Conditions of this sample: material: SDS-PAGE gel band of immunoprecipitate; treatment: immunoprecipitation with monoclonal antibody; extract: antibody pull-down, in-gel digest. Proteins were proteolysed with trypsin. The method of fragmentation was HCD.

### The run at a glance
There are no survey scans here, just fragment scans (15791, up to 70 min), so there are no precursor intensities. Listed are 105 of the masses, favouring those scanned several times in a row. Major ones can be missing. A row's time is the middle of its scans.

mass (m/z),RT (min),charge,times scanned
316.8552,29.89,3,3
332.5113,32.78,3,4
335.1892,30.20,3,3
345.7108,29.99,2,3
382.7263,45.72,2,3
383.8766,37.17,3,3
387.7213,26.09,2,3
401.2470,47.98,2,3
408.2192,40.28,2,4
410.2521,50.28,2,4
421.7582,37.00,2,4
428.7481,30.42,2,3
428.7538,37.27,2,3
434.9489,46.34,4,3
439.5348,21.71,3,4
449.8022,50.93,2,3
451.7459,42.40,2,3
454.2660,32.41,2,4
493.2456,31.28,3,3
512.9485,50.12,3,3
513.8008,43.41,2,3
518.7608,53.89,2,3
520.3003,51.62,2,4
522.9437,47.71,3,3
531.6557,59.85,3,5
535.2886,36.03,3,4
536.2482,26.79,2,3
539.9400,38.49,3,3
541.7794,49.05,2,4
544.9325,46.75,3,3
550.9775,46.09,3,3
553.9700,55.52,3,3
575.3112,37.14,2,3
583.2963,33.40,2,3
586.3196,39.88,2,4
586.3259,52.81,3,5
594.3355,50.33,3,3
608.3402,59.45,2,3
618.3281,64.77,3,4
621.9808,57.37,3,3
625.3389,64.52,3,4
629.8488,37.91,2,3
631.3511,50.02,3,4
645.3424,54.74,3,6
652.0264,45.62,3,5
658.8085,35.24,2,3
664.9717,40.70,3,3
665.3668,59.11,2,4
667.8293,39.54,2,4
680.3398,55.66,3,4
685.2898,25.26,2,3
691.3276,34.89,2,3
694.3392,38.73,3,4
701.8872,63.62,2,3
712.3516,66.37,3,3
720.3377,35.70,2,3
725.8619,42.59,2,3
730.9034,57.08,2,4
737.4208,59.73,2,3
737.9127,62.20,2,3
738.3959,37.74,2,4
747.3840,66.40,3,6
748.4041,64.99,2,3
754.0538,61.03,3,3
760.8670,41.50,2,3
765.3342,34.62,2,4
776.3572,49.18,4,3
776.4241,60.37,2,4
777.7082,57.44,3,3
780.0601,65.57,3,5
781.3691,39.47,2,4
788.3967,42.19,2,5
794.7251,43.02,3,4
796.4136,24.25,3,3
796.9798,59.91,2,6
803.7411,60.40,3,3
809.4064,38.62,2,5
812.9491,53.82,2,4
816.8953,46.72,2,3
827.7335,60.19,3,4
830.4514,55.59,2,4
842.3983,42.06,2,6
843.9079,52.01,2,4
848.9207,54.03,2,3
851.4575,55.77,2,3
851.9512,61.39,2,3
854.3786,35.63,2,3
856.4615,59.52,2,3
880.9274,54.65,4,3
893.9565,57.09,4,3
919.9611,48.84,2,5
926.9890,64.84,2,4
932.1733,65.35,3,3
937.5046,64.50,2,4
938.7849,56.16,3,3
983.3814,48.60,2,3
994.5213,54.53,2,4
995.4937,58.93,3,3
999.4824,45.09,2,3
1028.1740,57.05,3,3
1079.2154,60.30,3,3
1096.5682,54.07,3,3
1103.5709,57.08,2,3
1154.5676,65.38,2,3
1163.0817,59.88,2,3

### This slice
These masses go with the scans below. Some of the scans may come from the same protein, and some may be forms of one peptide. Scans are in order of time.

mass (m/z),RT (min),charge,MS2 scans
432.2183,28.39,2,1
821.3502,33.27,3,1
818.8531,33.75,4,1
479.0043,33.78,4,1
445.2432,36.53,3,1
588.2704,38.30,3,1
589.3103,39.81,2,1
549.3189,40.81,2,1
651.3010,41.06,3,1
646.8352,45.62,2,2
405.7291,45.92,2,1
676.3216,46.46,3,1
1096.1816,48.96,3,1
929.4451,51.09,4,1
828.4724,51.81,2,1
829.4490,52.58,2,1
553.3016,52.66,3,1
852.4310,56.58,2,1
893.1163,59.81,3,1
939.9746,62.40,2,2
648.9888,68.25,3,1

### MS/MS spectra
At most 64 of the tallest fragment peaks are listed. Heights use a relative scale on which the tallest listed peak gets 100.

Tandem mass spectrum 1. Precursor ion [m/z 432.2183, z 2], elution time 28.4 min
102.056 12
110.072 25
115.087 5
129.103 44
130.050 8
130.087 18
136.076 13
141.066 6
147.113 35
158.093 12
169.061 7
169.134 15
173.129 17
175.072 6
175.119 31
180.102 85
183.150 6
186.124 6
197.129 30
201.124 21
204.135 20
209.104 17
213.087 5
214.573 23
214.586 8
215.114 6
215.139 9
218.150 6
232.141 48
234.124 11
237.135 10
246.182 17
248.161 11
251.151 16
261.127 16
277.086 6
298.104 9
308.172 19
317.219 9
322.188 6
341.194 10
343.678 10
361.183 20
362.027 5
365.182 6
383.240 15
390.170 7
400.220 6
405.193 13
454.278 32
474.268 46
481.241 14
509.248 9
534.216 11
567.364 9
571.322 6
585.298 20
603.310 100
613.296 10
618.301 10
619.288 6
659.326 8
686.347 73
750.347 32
Fragment matches:
- 102.056: E immonium
- 158.093: y1-NH3
- 175.119: y1
- 197.129: b2-CH4SO
- 215.114: y2-NH3
- 232.141: y2
- 261.127: b2
- 361.183: y3
- 390.170: b3
- 400.220: prec-CH4SO^2
- 474.268: y4
- 585.298: y5-H2O
- 603.310: y5
- 686.347: y6-CH4SO
- 750.347: y6
Best hit: IM[Oxidation]ELEGR
How sure: 99%
Protein: Golgi membrane protein 1 (GOLM1, Q8NBJ4, Homo sapiens)

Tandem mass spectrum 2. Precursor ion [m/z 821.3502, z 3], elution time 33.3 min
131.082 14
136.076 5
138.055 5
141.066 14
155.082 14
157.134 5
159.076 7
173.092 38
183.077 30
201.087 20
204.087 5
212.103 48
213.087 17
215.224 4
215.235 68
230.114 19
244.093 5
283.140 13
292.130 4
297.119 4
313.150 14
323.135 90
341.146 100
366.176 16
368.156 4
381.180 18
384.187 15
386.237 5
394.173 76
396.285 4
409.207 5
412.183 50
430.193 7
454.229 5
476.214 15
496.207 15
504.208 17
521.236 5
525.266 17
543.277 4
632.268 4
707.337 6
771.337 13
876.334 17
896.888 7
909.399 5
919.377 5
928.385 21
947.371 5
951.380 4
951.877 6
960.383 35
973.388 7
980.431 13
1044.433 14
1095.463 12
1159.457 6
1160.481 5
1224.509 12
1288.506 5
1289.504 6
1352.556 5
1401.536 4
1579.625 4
Fragment matches:
- 131.082: internal-GT-CO
- 136.076: Y immonium
- 141.066: internal-GT-H2O
- 159.076: internal-GT
- 173.092: a2
- 183.077: b2-H2O
- 201.087: b2
- 213.087: internal-PD
- 230.114: a3
- 244.093: internal-DQ
- 292.130: internal-QY
- 341.146: b4-H2O
- 381.180: y3
- 412.183: b5-H2O
- 430.193: b5
- 454.229: internal-LPDQ
- 496.207: y4
- 504.208: internal-PDQY
- 525.266: b6-H2O
- 543.277: b6
- 632.268: internal-PDQYQ
- 707.337: y6-CH4SO
- 771.337: y6
- 909.399: y8-CH4SO
- 928.385: y16-CH4SO^2
- 951.380: y16-H2O^2
- 951.877: y16-NH3^2
- 960.383: y16^2
- 973.388: y8
- 980.431: y9-CH4SO
- 1044.433: y9
- 1095.463: y10-CH4SO
- 1159.457: y10
- 1224.509: y11-CH4SO
- 1288.506: y11
- 1289.504: y11 13C
- 1352.556: y12-CH4SO
- 1579.625: y13
Best hit: EAGTALPDQYQEDASDM[Oxidation]KDM[Oxidation]SK
How sure: 99%
Protein: Suppressor of IKBKE 1 (SIKE1, Q9BRV8, Homo sapiens)

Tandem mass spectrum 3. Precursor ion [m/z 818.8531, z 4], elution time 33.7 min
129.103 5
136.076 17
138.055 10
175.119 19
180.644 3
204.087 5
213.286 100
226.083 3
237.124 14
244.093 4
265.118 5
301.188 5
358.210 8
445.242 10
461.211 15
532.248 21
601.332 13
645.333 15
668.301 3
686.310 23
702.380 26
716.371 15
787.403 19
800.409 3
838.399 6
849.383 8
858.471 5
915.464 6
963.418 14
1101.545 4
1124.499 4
Fragment matches:
- 136.076: Y immonium
- 175.119: y1
- 226.083: internal-EN-H2O
- 244.093: internal-EN
- 461.211: y4
- 532.248: y5
- 645.333: y6
- 668.301: b6-H2O
- 686.310: b6
- 716.371: y7
- 787.403: y8
- 838.399: y16^2
- 849.383: b7
- 915.464: y9
- 963.418: b8
Best hit: LRGEDDYNM[Oxidation]DENEAESETDKQAALAGNDR
How sure: 90%
Protein: Golgi membrane protein 1 (GOLM1, Q8NBJ4, Homo sapiens)

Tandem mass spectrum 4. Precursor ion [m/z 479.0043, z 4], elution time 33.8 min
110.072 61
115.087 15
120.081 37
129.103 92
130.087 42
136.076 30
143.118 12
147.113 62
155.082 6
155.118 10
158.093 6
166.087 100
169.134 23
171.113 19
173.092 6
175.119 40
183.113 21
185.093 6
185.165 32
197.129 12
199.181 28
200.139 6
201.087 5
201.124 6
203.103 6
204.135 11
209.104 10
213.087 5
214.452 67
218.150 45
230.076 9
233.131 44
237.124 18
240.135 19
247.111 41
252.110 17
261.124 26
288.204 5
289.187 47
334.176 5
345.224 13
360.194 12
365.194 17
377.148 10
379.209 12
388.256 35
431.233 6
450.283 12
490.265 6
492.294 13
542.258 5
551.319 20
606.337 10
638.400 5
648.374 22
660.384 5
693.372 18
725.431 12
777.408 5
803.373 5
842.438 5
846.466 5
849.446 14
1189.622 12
Fragment matches:
- 110.072: H immonium
- 129.103: y1-H2O
- 130.087: y1-NH3
- 136.076: Y immonium
- 147.113: y1
- 183.113: b2-CH4SO
- 200.139: y2-H2O
- 201.124: y2-NH3
- 218.150: y2
- 247.111: b2
- 289.187: y3
- 334.176: internal-YVA
- 360.194: b3
- 365.194: internal-LNH
- 388.256: y4
- 542.258: internal-PDKGGS
- 551.319: y5
- 648.374: y6
- 660.384: b6-CH4SO
- 777.408: y15^2
- 849.446: y9
- 1189.622: y12
Best hit: VM[Oxidation]ILNHPDKGGSPYVAAK
How sure: 99%
Protein: DnaJ homolog subfamily C member 15 (DNAJC15, Q9Y5T4, Homo sapiens)

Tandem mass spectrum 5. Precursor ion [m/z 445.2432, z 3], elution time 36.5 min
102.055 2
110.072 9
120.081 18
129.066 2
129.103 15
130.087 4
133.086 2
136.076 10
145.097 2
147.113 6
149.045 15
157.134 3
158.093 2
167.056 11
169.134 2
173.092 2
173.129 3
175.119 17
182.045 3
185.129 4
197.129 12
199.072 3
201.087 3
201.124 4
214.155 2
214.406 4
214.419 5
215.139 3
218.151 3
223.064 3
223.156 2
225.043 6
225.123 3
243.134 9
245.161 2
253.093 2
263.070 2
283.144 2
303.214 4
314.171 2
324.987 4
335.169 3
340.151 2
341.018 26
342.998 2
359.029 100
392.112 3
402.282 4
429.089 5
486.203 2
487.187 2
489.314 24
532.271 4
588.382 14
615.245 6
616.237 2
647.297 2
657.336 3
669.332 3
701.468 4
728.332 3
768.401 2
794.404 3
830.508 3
Fragment matches:
- 102.055: E immonium
- 158.093: y1-NH3
- 175.119: y1
- 214.155: a2
- 225.123: b2-NH3
- 245.161: y4^2
- 303.214: y2
- 340.151: b3-NH3
- 392.112: internal-DM[Oxidation]E
- 402.282: y3
- 486.203: b4-H2O
- 487.187: b4-NH3
- 489.314: y4
- 588.382: y5
- 615.245: b5-H2O
- 701.468: y6
- 728.332: b6-H2O
- 830.508: y7
Best hit: QLDM[Oxidation]ELVSVKR
How sure: 99%
Protein: REST corepressor 1 (RCOR1, Q9UKL0, Homo sapiens)

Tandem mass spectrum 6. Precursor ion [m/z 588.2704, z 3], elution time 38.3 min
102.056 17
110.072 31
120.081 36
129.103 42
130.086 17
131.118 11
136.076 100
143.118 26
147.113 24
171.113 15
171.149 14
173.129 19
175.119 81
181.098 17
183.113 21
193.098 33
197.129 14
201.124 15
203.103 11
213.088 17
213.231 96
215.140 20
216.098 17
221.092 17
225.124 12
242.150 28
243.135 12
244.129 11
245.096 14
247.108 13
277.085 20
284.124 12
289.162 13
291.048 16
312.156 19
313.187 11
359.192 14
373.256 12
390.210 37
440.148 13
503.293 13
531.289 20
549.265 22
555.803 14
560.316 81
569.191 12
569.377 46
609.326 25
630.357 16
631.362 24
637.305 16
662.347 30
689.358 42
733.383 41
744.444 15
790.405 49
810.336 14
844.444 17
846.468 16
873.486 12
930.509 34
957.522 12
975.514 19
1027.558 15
Fragment matches:
- 102.056: E immonium
- 136.076: Y immonium
- 175.119: y1
- 225.124: b2-NH3
- 242.150: b2
- 390.210: y3
- 440.148: internal-YEM[Oxidation]
- 503.293: y4
- 560.316: y5
- 569.191: internal-YEM[Oxidation]E
- 689.358: y6
- 790.405: y7
- 810.336: b6
Best hit: IQYEM[Oxidation]EYTEGISQR
How sure: 99%
Protein: Mitochondrial fission factor (MFF, Q9GZY8, Homo sapiens)

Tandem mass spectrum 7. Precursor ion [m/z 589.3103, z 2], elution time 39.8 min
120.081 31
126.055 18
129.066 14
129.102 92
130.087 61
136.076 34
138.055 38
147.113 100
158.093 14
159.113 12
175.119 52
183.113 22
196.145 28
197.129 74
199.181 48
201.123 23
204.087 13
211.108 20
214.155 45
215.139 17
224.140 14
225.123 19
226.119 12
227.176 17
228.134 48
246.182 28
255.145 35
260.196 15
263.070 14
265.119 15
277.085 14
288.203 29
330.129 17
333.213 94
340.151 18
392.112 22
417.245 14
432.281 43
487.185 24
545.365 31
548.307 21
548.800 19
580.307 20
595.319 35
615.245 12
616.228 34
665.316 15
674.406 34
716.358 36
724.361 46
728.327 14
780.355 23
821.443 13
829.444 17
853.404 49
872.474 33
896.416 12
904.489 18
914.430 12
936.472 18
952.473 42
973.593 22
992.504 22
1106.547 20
Against scan 5, this peptide measures about 156.10 Da lighter. Moved by the same mass: scan 5's y2 to 147.113 (y1 here), y3 to 246.182 (y2 here), y4 to 333.213 (y3 here), y5 to 432.281 (y4 here), y6 to 545.365 (y5 here).
Fragment matches:
- 129.102: y1-H2O
- 130.087: y1-NH3
- 147.113: y1
- 214.155: a2
- 224.140: b2-H2O
- 225.123: b2-NH3
- 246.182: y2
- 333.213: y3
- 340.151: b3-NH3
- 392.112: internal-DM[Oxidation]E
- 432.281: y4
- 487.185: b4-NH3
- 545.365: y5
- 580.307: prec-H2O^2
- 615.245: b5-H2O
- 616.228: b5-NH3
- 674.406: y6
- 728.327: b6-H2O
- 821.443: y7
- 872.474: y8-CH4SO
- 914.430: b8-H2O
- 936.472: y8
Best hit: QLDM[Oxidation]ELVSVK
How sure: 99%
Protein: REST corepressor 1 (RCOR1, Q9UKL0, Homo sapiens)

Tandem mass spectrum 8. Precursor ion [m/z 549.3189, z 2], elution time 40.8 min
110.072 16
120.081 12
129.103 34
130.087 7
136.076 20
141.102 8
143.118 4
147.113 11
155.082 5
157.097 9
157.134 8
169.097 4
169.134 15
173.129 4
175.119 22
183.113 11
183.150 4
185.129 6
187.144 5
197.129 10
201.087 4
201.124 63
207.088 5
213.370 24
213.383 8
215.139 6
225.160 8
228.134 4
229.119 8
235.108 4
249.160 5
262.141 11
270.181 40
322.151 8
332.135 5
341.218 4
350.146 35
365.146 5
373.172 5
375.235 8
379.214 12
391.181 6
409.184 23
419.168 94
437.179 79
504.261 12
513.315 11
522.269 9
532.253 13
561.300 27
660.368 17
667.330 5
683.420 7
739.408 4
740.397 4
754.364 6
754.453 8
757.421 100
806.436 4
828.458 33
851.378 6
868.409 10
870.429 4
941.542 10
Fragment matches:
- 129.103: a2
- 157.097: b2
- 175.119: y1
- 270.181: b3
- 341.218: b4
- 373.172: internal-VGES
- 375.235: y3
- 379.214: y7^2
- 561.300: y5
- 660.368: y6
- 739.408: y7-H2O
- 740.397: y7-NH3
- 757.421: y7
- 828.458: y8
- 941.542: y9
Best hit: GVIAPVGESLR
How sure: 99%
Protein: DnaJ homolog subfamily C member 15 (DNAJC15, Q9Y5T4, Homo sapiens)

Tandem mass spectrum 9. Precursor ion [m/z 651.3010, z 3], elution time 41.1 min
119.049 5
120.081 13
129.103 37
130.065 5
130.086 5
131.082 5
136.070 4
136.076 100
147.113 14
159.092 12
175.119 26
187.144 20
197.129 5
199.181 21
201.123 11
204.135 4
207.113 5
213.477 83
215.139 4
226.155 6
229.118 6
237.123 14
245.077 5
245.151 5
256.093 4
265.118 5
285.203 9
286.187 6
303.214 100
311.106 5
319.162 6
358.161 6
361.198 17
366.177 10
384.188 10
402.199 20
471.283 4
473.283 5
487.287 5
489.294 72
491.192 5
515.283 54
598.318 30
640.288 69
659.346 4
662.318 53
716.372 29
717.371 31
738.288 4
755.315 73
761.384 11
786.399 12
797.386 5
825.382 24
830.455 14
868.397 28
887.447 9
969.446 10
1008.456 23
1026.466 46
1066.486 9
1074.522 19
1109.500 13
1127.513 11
Fragment matches:
- 129.103: y1-H2O
- 130.086: y1-NH3
- 136.076: Y immonium
- 147.113: y1
- 159.092: W immonium
- 187.144: internal-TL-CO
- 197.129: internal-TL-H2O
- 201.123: internal-DI-CO
- 215.139: internal-TL
- 229.118: internal-DI
- 237.123: internal-YT-CO
- 245.151: y3^2
- 265.118: internal-YT
- 285.203: y2-H2O
- 286.187: y2-NH3
- 303.214: y2
- 311.106: internal-M[Oxidation]Y
- 384.188: b4-H2O
- 402.199: b4
- 471.283: y3-H2O
- 487.287: a5
- 489.294: y3
- 515.283: b5
- 598.318: b6-CH4SO
- 640.288: y4
- 662.318: b6
- 738.288: y5-NH3
- 755.315: y5
- 761.384: b7-CH4SO
- 797.386: a7
- 825.382: b7
- 868.397: y6
- 969.446: y7
- 1008.456: y8-H2O
- 1026.466: y8
- 1066.486: b10-H2O
- 1109.500: y9-H2O
- 1127.513: y9
Best hit: KGTDIM[Oxidation]YTGTLDC[Trioxidation]WRK
How sure: 90%
Protein: ADP/ATP translocase 2 (SLC25A5, P05141, Homo sapiens)

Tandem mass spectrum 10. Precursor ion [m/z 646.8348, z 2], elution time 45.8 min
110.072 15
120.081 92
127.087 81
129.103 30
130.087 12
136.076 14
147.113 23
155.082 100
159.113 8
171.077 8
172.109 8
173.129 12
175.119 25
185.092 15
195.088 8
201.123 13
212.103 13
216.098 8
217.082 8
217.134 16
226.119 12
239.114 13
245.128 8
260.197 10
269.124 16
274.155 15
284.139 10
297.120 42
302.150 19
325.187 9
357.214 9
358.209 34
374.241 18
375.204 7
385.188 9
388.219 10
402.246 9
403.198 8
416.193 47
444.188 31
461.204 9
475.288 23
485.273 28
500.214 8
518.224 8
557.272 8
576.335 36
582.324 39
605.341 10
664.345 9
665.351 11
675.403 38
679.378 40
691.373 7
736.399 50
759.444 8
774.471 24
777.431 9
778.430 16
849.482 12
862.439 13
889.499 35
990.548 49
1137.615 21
Fragment matches:
- 120.081: F immonium
- 129.103: y1-H2O
- 130.087: y1-NH3
- 147.113: y1
- 155.082: a2
- 212.103: a3
- 269.124: a4
- 297.120: b4
- 375.204: internal-GGFL
- 388.219: y4
- 416.193: a5
- 444.188: b5
- 485.273: y5
- 557.272: b6
- 582.324: y6
- 679.378: y7
- 736.399: y8
- 849.482: y9
Best hit: [Gln->pyro-Glu]-QAGGFLGPPPPSGK
How sure: 99%
Protein: Calcium load-activated calcium channel (TMCO1, Q9UM00, Homo sapiens)
Apparently also in the isolation window: GPFTDVVTTNLK (2+), giving y2 260.197, b3 302.150, y3 374.241, b4 403.198, y4 475.288, b5 518.224, y5 576.335, y6 675.403, y7 774.471, y8 889.499, y9 990.548, y10 1137.615

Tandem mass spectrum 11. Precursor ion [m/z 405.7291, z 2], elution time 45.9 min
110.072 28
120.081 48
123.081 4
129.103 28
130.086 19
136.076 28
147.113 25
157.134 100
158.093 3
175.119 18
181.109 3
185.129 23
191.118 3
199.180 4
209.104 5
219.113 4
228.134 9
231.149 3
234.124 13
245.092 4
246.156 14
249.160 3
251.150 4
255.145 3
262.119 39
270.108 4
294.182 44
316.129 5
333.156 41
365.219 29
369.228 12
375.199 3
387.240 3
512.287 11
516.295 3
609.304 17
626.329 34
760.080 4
Fragment matches:
- 120.081: F immonium
- 129.103: y1-H2O
- 130.086: y1-NH3
- 147.113: y1
- 157.134: a2
- 185.129: b2
- 191.118: internal-FA-CO
- 219.113: internal-FA
- 228.134: internal-LN
- 234.124: internal-NF-CO
- 262.119: internal-NF
- 294.182: y2
- 333.156: internal-NFA
- 365.219: y3
- 512.287: y4
- 609.304: y5-NH3
- 626.329: y5
Best hit: ALNFAFK
How sure: 90%
Protein: ADP/ATP translocase 2 (SLC25A5, P05141, Homo sapiens) (or a close relative)

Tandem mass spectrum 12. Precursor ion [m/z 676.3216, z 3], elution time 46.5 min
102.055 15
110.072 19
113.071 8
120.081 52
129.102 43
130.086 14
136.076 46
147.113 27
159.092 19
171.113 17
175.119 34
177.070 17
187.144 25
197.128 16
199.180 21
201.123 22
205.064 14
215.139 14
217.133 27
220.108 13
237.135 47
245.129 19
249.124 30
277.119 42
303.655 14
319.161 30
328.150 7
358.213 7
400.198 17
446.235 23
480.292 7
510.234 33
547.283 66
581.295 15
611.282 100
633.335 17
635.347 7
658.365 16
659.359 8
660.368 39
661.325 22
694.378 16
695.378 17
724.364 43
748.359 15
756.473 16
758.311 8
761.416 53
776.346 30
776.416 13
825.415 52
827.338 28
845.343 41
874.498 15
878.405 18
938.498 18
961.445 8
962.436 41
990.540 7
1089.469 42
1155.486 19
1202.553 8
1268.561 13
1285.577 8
Fragment matches:
- 102.055: E immonium
- 110.072: H immonium
- 120.081: F immonium
- 136.076: Y immonium
- 175.119: y1
- 237.135: b2
- 358.213: internal-PFL
- 400.198: b3
- 446.235: y4-CH4SO
- 510.234: y4
- 547.283: y5-CH4SO
- 611.282: y5
- 660.368: y6-CH4SO
- 724.364: y6
- 758.311: b6
- 761.416: y7-CH4SO
- 825.415: y7
- 827.338: b7-H2O
- 845.343: b7
- 874.498: y8-CH4SO
- 938.498: y8
- 1089.469: b9
- 1202.553: b10
- 1285.577: b11-H2O
Best hit: VHYENN[Deamidated]SPFLTITSM[Oxidation]TR
How sure: 55%
Also possible: VHYEN[Deamidated]NSPFLTITSM[Oxidation]TR 45%
Protein: Dolichyl-diphosphooligosaccharide--protein glycosyltransferase subunit 1 (RPN1, P04843, Homo sapiens)

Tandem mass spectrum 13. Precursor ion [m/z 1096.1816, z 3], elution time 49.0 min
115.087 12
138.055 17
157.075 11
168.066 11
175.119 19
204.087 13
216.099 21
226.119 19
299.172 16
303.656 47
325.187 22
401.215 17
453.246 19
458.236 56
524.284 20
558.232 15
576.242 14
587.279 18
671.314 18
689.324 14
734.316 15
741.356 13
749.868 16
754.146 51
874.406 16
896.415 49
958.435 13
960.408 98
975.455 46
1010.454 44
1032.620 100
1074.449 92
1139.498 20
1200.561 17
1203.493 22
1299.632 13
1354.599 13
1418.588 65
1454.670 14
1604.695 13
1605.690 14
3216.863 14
Fragment matches:
- 175.119: y1
- 216.099: internal-SQ
- 226.119: internal-PQ
- 299.172: internal-LGQ
- 325.187: internal-PQV
- 401.215: y3
- 453.246: internal-PQVQ
- 458.236: y4
- 524.284: internal-PQVQA
- 558.232: b7-H2O
- 576.242: b7
- 587.279: y5
- 671.314: b8-H2O
- 689.324: b8
- 734.316: y6
- 874.406: b10
- 896.415: y8-CH4SO
- 958.435: b11-NH3
- 960.408: y8
- 975.455: b11
- 1010.454: y9-CH4SO
- 1074.449: y9
- 1139.498: y10-CH4SO
- 1200.561: b13
- 1203.493: y10
- 1299.632: b14
- 1418.588: y12
- 1604.695: y14
- 1605.690: y14 13C
Best hit: GFGGAGELGQTPQVQAALSVSQENPEM[Oxidation]EGPER
How sure: 99%
Protein: Golgi membrane protein 1 (GOLM1, Q8NBJ4, Homo sapiens)

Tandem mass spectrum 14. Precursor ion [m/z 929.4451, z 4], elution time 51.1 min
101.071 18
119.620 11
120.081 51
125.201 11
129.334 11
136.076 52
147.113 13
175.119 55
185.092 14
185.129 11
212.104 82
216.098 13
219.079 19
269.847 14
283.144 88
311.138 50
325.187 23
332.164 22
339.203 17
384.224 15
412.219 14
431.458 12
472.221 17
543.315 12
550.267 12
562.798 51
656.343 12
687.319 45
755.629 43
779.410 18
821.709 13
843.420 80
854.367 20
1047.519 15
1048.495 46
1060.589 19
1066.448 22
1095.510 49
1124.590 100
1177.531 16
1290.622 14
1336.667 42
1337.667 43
Fragment matches:
- 101.071: Q immonium
- 120.081: F immonium
- 136.076: Y immonium
- 175.119: y1
- 185.092: internal-SP
- 185.129: internal-AL
- 212.104: internal-PN
- 216.098: internal-SQ
- 219.079: internal-M[Oxidation]A
- 283.144: a2
- 311.138: b2
- 325.187: internal-PNI
- 332.164: internal-IM[Oxidation]A
- 339.203: internal-PAIG
- 412.219: internal-SPNI
- 472.221: internal-PNIM[Oxidation]
- 550.267: y4
- 562.798: y10^2
- 656.343: internal-PNIM[Oxidation]AL
- 687.319: y5
- 779.410: y7-CH4SO
- 843.420: y7
- 1060.589: y10-CH4SO
- 1095.510: y20^2
- 1124.590: y10
- 1336.667: y12
- 1337.667: y12 13C
Best hit: FYSPNIM[Oxidation]ALASSQVGEDSLSHQPDPAIGVHLM[Oxidation]DR
How sure: 60%
Also possible: anything else 40%
Protein: GPI-anchor transamidase (PIGK, Q92643, Homo sapiens), if the peptide is right

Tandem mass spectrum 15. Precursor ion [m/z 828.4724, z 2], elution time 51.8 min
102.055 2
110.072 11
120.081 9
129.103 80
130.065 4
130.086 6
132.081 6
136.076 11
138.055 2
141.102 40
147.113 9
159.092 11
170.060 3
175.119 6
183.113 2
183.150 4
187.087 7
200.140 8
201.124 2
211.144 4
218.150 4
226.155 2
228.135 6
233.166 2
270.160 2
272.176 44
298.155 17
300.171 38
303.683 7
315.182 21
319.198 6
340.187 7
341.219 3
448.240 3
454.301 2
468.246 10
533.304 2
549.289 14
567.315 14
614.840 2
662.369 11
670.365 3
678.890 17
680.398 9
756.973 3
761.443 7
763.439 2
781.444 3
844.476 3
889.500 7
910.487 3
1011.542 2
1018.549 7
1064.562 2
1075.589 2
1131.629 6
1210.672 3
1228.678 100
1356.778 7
Fragment matches:
- 102.055: E immonium
- 129.103: y1-H2O
- 130.086: y1-NH3
- 147.113: y1
- 159.092: W immonium
- 183.150: internal-PL-CO
- 200.140: y2-H2O
- 201.124: y2-NH3
- 211.144: internal-PL
- 218.150: y2
- 226.155: internal-KP
- 228.135: internal-QV
- 272.176: a2
- 300.171: b2
- 315.182: internal-WK
- 319.198: y3
- 340.187: internal-PLE
- 341.219: internal-QVI
- 448.240: y4
- 468.246: internal-PLEQ
- 549.289: y5
- 567.315: internal-PLEQV
- 614.840: y11^2
- 662.369: y6
- 678.890: y12^2
- 680.398: internal-PLEQVI
- 761.443: y7
- 889.500: y8
- 1018.549: y9
- 1131.629: y10
- 1210.672: y11-H2O
- 1228.678: y11
- 1356.778: y12
Best hit: IWKPLEQVITETAK
How sure: 99%
Protein: DnaJ homolog subfamily C member 15 (DNAJC15, Q9Y5T4, Homo sapiens)

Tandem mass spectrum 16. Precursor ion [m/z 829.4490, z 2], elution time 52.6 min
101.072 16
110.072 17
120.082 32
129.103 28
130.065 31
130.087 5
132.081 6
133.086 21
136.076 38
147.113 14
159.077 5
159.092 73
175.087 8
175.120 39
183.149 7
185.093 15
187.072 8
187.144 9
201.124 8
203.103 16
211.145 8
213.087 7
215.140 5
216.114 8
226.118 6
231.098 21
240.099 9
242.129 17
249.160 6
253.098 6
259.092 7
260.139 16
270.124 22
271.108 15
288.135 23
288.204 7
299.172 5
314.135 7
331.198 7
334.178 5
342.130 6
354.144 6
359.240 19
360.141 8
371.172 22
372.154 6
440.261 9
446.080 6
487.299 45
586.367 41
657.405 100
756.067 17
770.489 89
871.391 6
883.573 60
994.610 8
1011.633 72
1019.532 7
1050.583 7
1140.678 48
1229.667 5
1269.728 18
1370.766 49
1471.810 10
Fragment matches:
- 101.072: Q immonium
- 159.092: W immonium
- 175.120: y1
- 185.093: internal-TT-H2O
- 203.103: internal-TT
- 213.087: internal-TE-H2O
- 231.098: internal-TE
- 259.092: internal-EE
- 260.139: a2
- 270.124: b2-H2O
- 288.135: b2
- 288.204: y2
- 299.172: internal-AVQ
- 342.130: internal-TEE-H2O
- 359.240: y3
- 360.141: internal-TEE
- 371.172: b3-H2O
- 487.299: y4
- 586.367: y5
- 657.405: y6
- 770.489: y7
- 871.391: b7-NH3
- 883.573: y8
- 994.610: y9-NH3
- 1011.633: y9
- 1140.678: y10
- 1269.728: y11
- 1370.766: y12
- 1471.810: y13
Best hit: WTTEEQLLAVQAIR
How sure: 99%
Protein: REST corepressor 1 (RCOR1, Q9UKL0, Homo sapiens)

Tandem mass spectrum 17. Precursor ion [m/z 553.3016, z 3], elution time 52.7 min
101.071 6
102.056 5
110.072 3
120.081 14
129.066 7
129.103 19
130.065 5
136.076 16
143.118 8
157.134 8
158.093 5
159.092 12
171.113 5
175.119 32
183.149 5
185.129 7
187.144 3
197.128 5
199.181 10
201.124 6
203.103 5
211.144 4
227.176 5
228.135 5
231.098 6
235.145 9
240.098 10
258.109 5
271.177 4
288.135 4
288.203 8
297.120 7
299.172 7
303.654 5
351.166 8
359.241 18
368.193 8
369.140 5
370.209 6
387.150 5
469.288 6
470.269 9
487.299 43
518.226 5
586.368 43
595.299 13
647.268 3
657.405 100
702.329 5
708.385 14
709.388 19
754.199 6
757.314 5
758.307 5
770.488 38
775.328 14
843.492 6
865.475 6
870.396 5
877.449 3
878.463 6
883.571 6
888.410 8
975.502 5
The same neutral mass as scan 16, in a different charge state and at about the same time. Shared peaks include that scan's y1, y2, y3, y4, y5, y6, y7 and y8.
Fragment matches:
- 101.071: Q immonium
- 102.056: E immonium
- 143.118: internal-AV-CO
- 157.134: internal-LA-CO
- 158.093: y1-NH3
- 159.092: W immonium
- 171.113: internal-AV
- 175.119: y1
- 185.129: internal-LA
- 199.181: internal-LL-CO
- 203.103: internal-TT
- 227.176: internal-LL
- 228.135: internal-VQ
- 231.098: internal-TE
- 240.098: internal-EQ-H2O
- 258.109: internal-EQ
- 271.177: y2-NH3
- 288.135: b2
- 288.203: y2
- 299.172: internal-AVQ
- 359.241: y3
- 369.140: internal-EEQ-H2O
- 370.209: internal-AVQA
- 387.150: internal-EEQ
- 469.288: y4-H2O
- 470.269: y4-NH3
- 487.299: y4
- 518.226: b4
- 586.368: y5
- 647.268: b5
- 657.405: y6
- 757.314: b6-H2O
- 758.307: b6-NH3
- 770.488: y7
- 775.328: b6
- 870.396: b7-H2O
- 883.571: y8
- 888.410: b7
Best hit: WTTEEQLLAVQAIR
How sure: 99%
Protein: REST corepressor 1 (RCOR1, Q9UKL0, Homo sapiens)

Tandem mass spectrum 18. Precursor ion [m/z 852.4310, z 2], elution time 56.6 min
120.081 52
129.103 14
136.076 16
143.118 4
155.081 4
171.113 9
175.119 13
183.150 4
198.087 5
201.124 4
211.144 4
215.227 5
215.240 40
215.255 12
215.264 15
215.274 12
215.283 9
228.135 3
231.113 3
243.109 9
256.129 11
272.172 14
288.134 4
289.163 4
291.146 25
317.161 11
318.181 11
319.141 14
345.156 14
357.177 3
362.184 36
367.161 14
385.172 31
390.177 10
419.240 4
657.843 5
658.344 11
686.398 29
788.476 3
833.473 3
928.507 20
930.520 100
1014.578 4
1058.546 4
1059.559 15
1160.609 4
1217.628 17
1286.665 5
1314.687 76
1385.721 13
Fragment matches:
- 120.081: F immonium
- 143.118: internal-GL-CO
- 155.081: internal-PG
- 171.113: internal-GL
- 175.119: y1
- 256.129: internal-PGT
- 272.172: y2
- 291.146: a4
- 318.181: internal-GLF
- 319.141: b4
- 362.184: a5
- 385.172: internal-PGTE
- 390.177: b5
- 419.240: y3
- 657.843: y12^2
- 686.398: y6
- 833.473: y7
- 930.520: y8
- 1059.559: y9
- 1160.609: y10
- 1217.628: y11
- 1314.687: y12
- 1385.721: y13
Best hit: GGGFAPGTEPFPGLFPR
How sure: 99%
Protein: B-cell lymphoma/leukemia 11B (BCL11B, Q9C0K0, Homo sapiens)

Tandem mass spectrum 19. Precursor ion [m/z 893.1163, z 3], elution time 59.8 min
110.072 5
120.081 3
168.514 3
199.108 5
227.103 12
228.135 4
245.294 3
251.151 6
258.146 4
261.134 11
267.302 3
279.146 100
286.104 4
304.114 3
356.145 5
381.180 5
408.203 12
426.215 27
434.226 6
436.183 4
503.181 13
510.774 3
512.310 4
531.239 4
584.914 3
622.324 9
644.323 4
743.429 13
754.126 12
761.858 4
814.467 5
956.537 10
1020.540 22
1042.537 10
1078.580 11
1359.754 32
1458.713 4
Fragment matches:
- 286.104: b3-H2O
- 304.114: b3
- 381.180: y3
- 510.774: y9^2
- 531.239: b5
- 622.324: y5
- 644.323: b6
- 761.858: y13^2
- 956.537: y9-CH4SO
- 1020.540: y9
- 1042.537: b10
- 1458.713: y13-CH4SO
Best hit: TDSINILADVLPEEM[Oxidation]PTTVLQSM[Oxidation]K
How sure: 90%
Protein: Striatin-interacting protein 1 (STRIP1, Q5VSL9, Homo sapiens)

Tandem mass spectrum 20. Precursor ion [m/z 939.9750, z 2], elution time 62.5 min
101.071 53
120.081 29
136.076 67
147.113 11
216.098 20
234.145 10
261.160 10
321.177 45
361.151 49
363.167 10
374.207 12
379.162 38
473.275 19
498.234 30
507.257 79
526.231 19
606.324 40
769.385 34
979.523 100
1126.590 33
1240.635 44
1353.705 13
Fragment matches:
- 101.071: Q immonium
- 120.081: F immonium
- 136.076: Y immonium
- 147.113: y1
- 216.098: internal-SQ
- 234.145: y2
- 261.160: internal-FI
- 321.177: y3
- 361.151: b3-H2O
- 363.167: internal-SQF
- 374.207: internal-PIY
- 379.162: b3
- 473.275: internal-PIYV
- 498.234: a4
- 507.257: y4
- 526.231: b4
- 606.324: y5
- 769.385: y6
- 979.523: y8
- 1126.590: y9
- 1240.635: y10
- 1353.705: y11
Best hit: YSQFINFPIYVWSSK
How sure: 99%
Protein: Endoplasmin (HSP90B1, P14625, Homo sapiens)

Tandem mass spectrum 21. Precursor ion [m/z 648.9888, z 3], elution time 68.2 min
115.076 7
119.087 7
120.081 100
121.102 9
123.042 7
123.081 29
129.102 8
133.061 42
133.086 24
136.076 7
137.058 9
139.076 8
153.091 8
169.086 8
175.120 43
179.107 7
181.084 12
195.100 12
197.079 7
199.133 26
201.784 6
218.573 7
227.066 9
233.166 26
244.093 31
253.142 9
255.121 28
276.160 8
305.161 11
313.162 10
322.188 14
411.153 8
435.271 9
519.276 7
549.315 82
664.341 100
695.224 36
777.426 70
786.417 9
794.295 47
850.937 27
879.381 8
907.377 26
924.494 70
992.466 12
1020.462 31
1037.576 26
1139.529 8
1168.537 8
Fragment matches: nothing assigned
Best hit: unknown

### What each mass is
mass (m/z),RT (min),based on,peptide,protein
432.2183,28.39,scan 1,IM[Oxidation]ELEGR,GOLM1
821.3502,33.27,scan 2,EAGTALPDQYQEDASDM[Oxidation]KDM[Oxidation]SK,SIKE1
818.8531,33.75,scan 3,LRGEDDYNM[Oxidation]DENEAESETDKQAALAGNDR,GOLM1
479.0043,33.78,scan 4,VM[Oxidation]ILNHPDKGGSPYVAAK,DNAJC15
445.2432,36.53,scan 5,QLDM[Oxidation]ELVSVKR,RCOR1
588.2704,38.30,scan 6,IQYEM[Oxidation]EYTEGISQR,MFF
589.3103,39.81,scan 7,QLDM[Oxidation]ELVSVK,RCOR1
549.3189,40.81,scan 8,GVIAPVGESLR,DNAJC15
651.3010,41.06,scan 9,KGTDIM[Oxidation]YTGTLDC[Trioxidation]WRK,SLC25A5
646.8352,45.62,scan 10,[Gln->pyro-Glu]-QAGGFLGPPPPSGK,TMCO1
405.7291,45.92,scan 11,ALNFAFK,SLC25A5 (or a close relative)
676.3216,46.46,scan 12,VHYENN[Deamidated]SPFLTITSM[Oxidation]TR (site uncertain),RPN1
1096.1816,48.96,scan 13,GFGGAGELGQTPQVQAALSVSQENPEM[Oxidation]EGPER,GOLM1
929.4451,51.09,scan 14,FYSPNIM[Oxidation]ALASSQVGEDSLSHQPDPAIGVHLM[Oxidation]DR (uncertain),"PIGK, if the peptide is right"
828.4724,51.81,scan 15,IWKPLEQVITETAK,DNAJC15
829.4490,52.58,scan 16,WTTEEQLLAVQAIR,RCOR1
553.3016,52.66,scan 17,WTTEEQLLAVQAIR,RCOR1
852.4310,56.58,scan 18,GGGFAPGTEPFPGLFPR,BCL11B
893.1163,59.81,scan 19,TDSINILADVLPEEM[Oxidation]PTTVLQSM[Oxidation]K,STRIP1
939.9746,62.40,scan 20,YSQFINFPIYVWSSK,HSP90B1
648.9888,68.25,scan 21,unknown,-

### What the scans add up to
- Scans 1, 3 and 13: 3 peptides of Golgi membrane protein 1 (GOLM1, Q8NBJ4, Homo sapiens). These scans cover residues 46-52, 289-320 and 345-373 of its 401 residues.
- Scans 4, 8 and 15: 3 peptides of DnaJ homolog subfamily C member 15 (DNAJC15, Q9Y5T4, Homo sapiens). These scans cover residues 5-15, 60-73 and 119-136 of its 150 residues.
- Scans 5, 7, 16 and 17: 3 peptides of REST corepressor 1 (RCOR1, Q9UKL0, Homo sapiens). These scans cover residues 340-350 and 386-399 of its 485 residues.
- Scans 9 and 11: 2 peptides of ADP/ATP translocase 2 (SLC25A5, P05141, Homo sapiens). These scans cover residues 86-92 and 245-260 of its 298 residues. 1 of the peptides could also come from a close relative.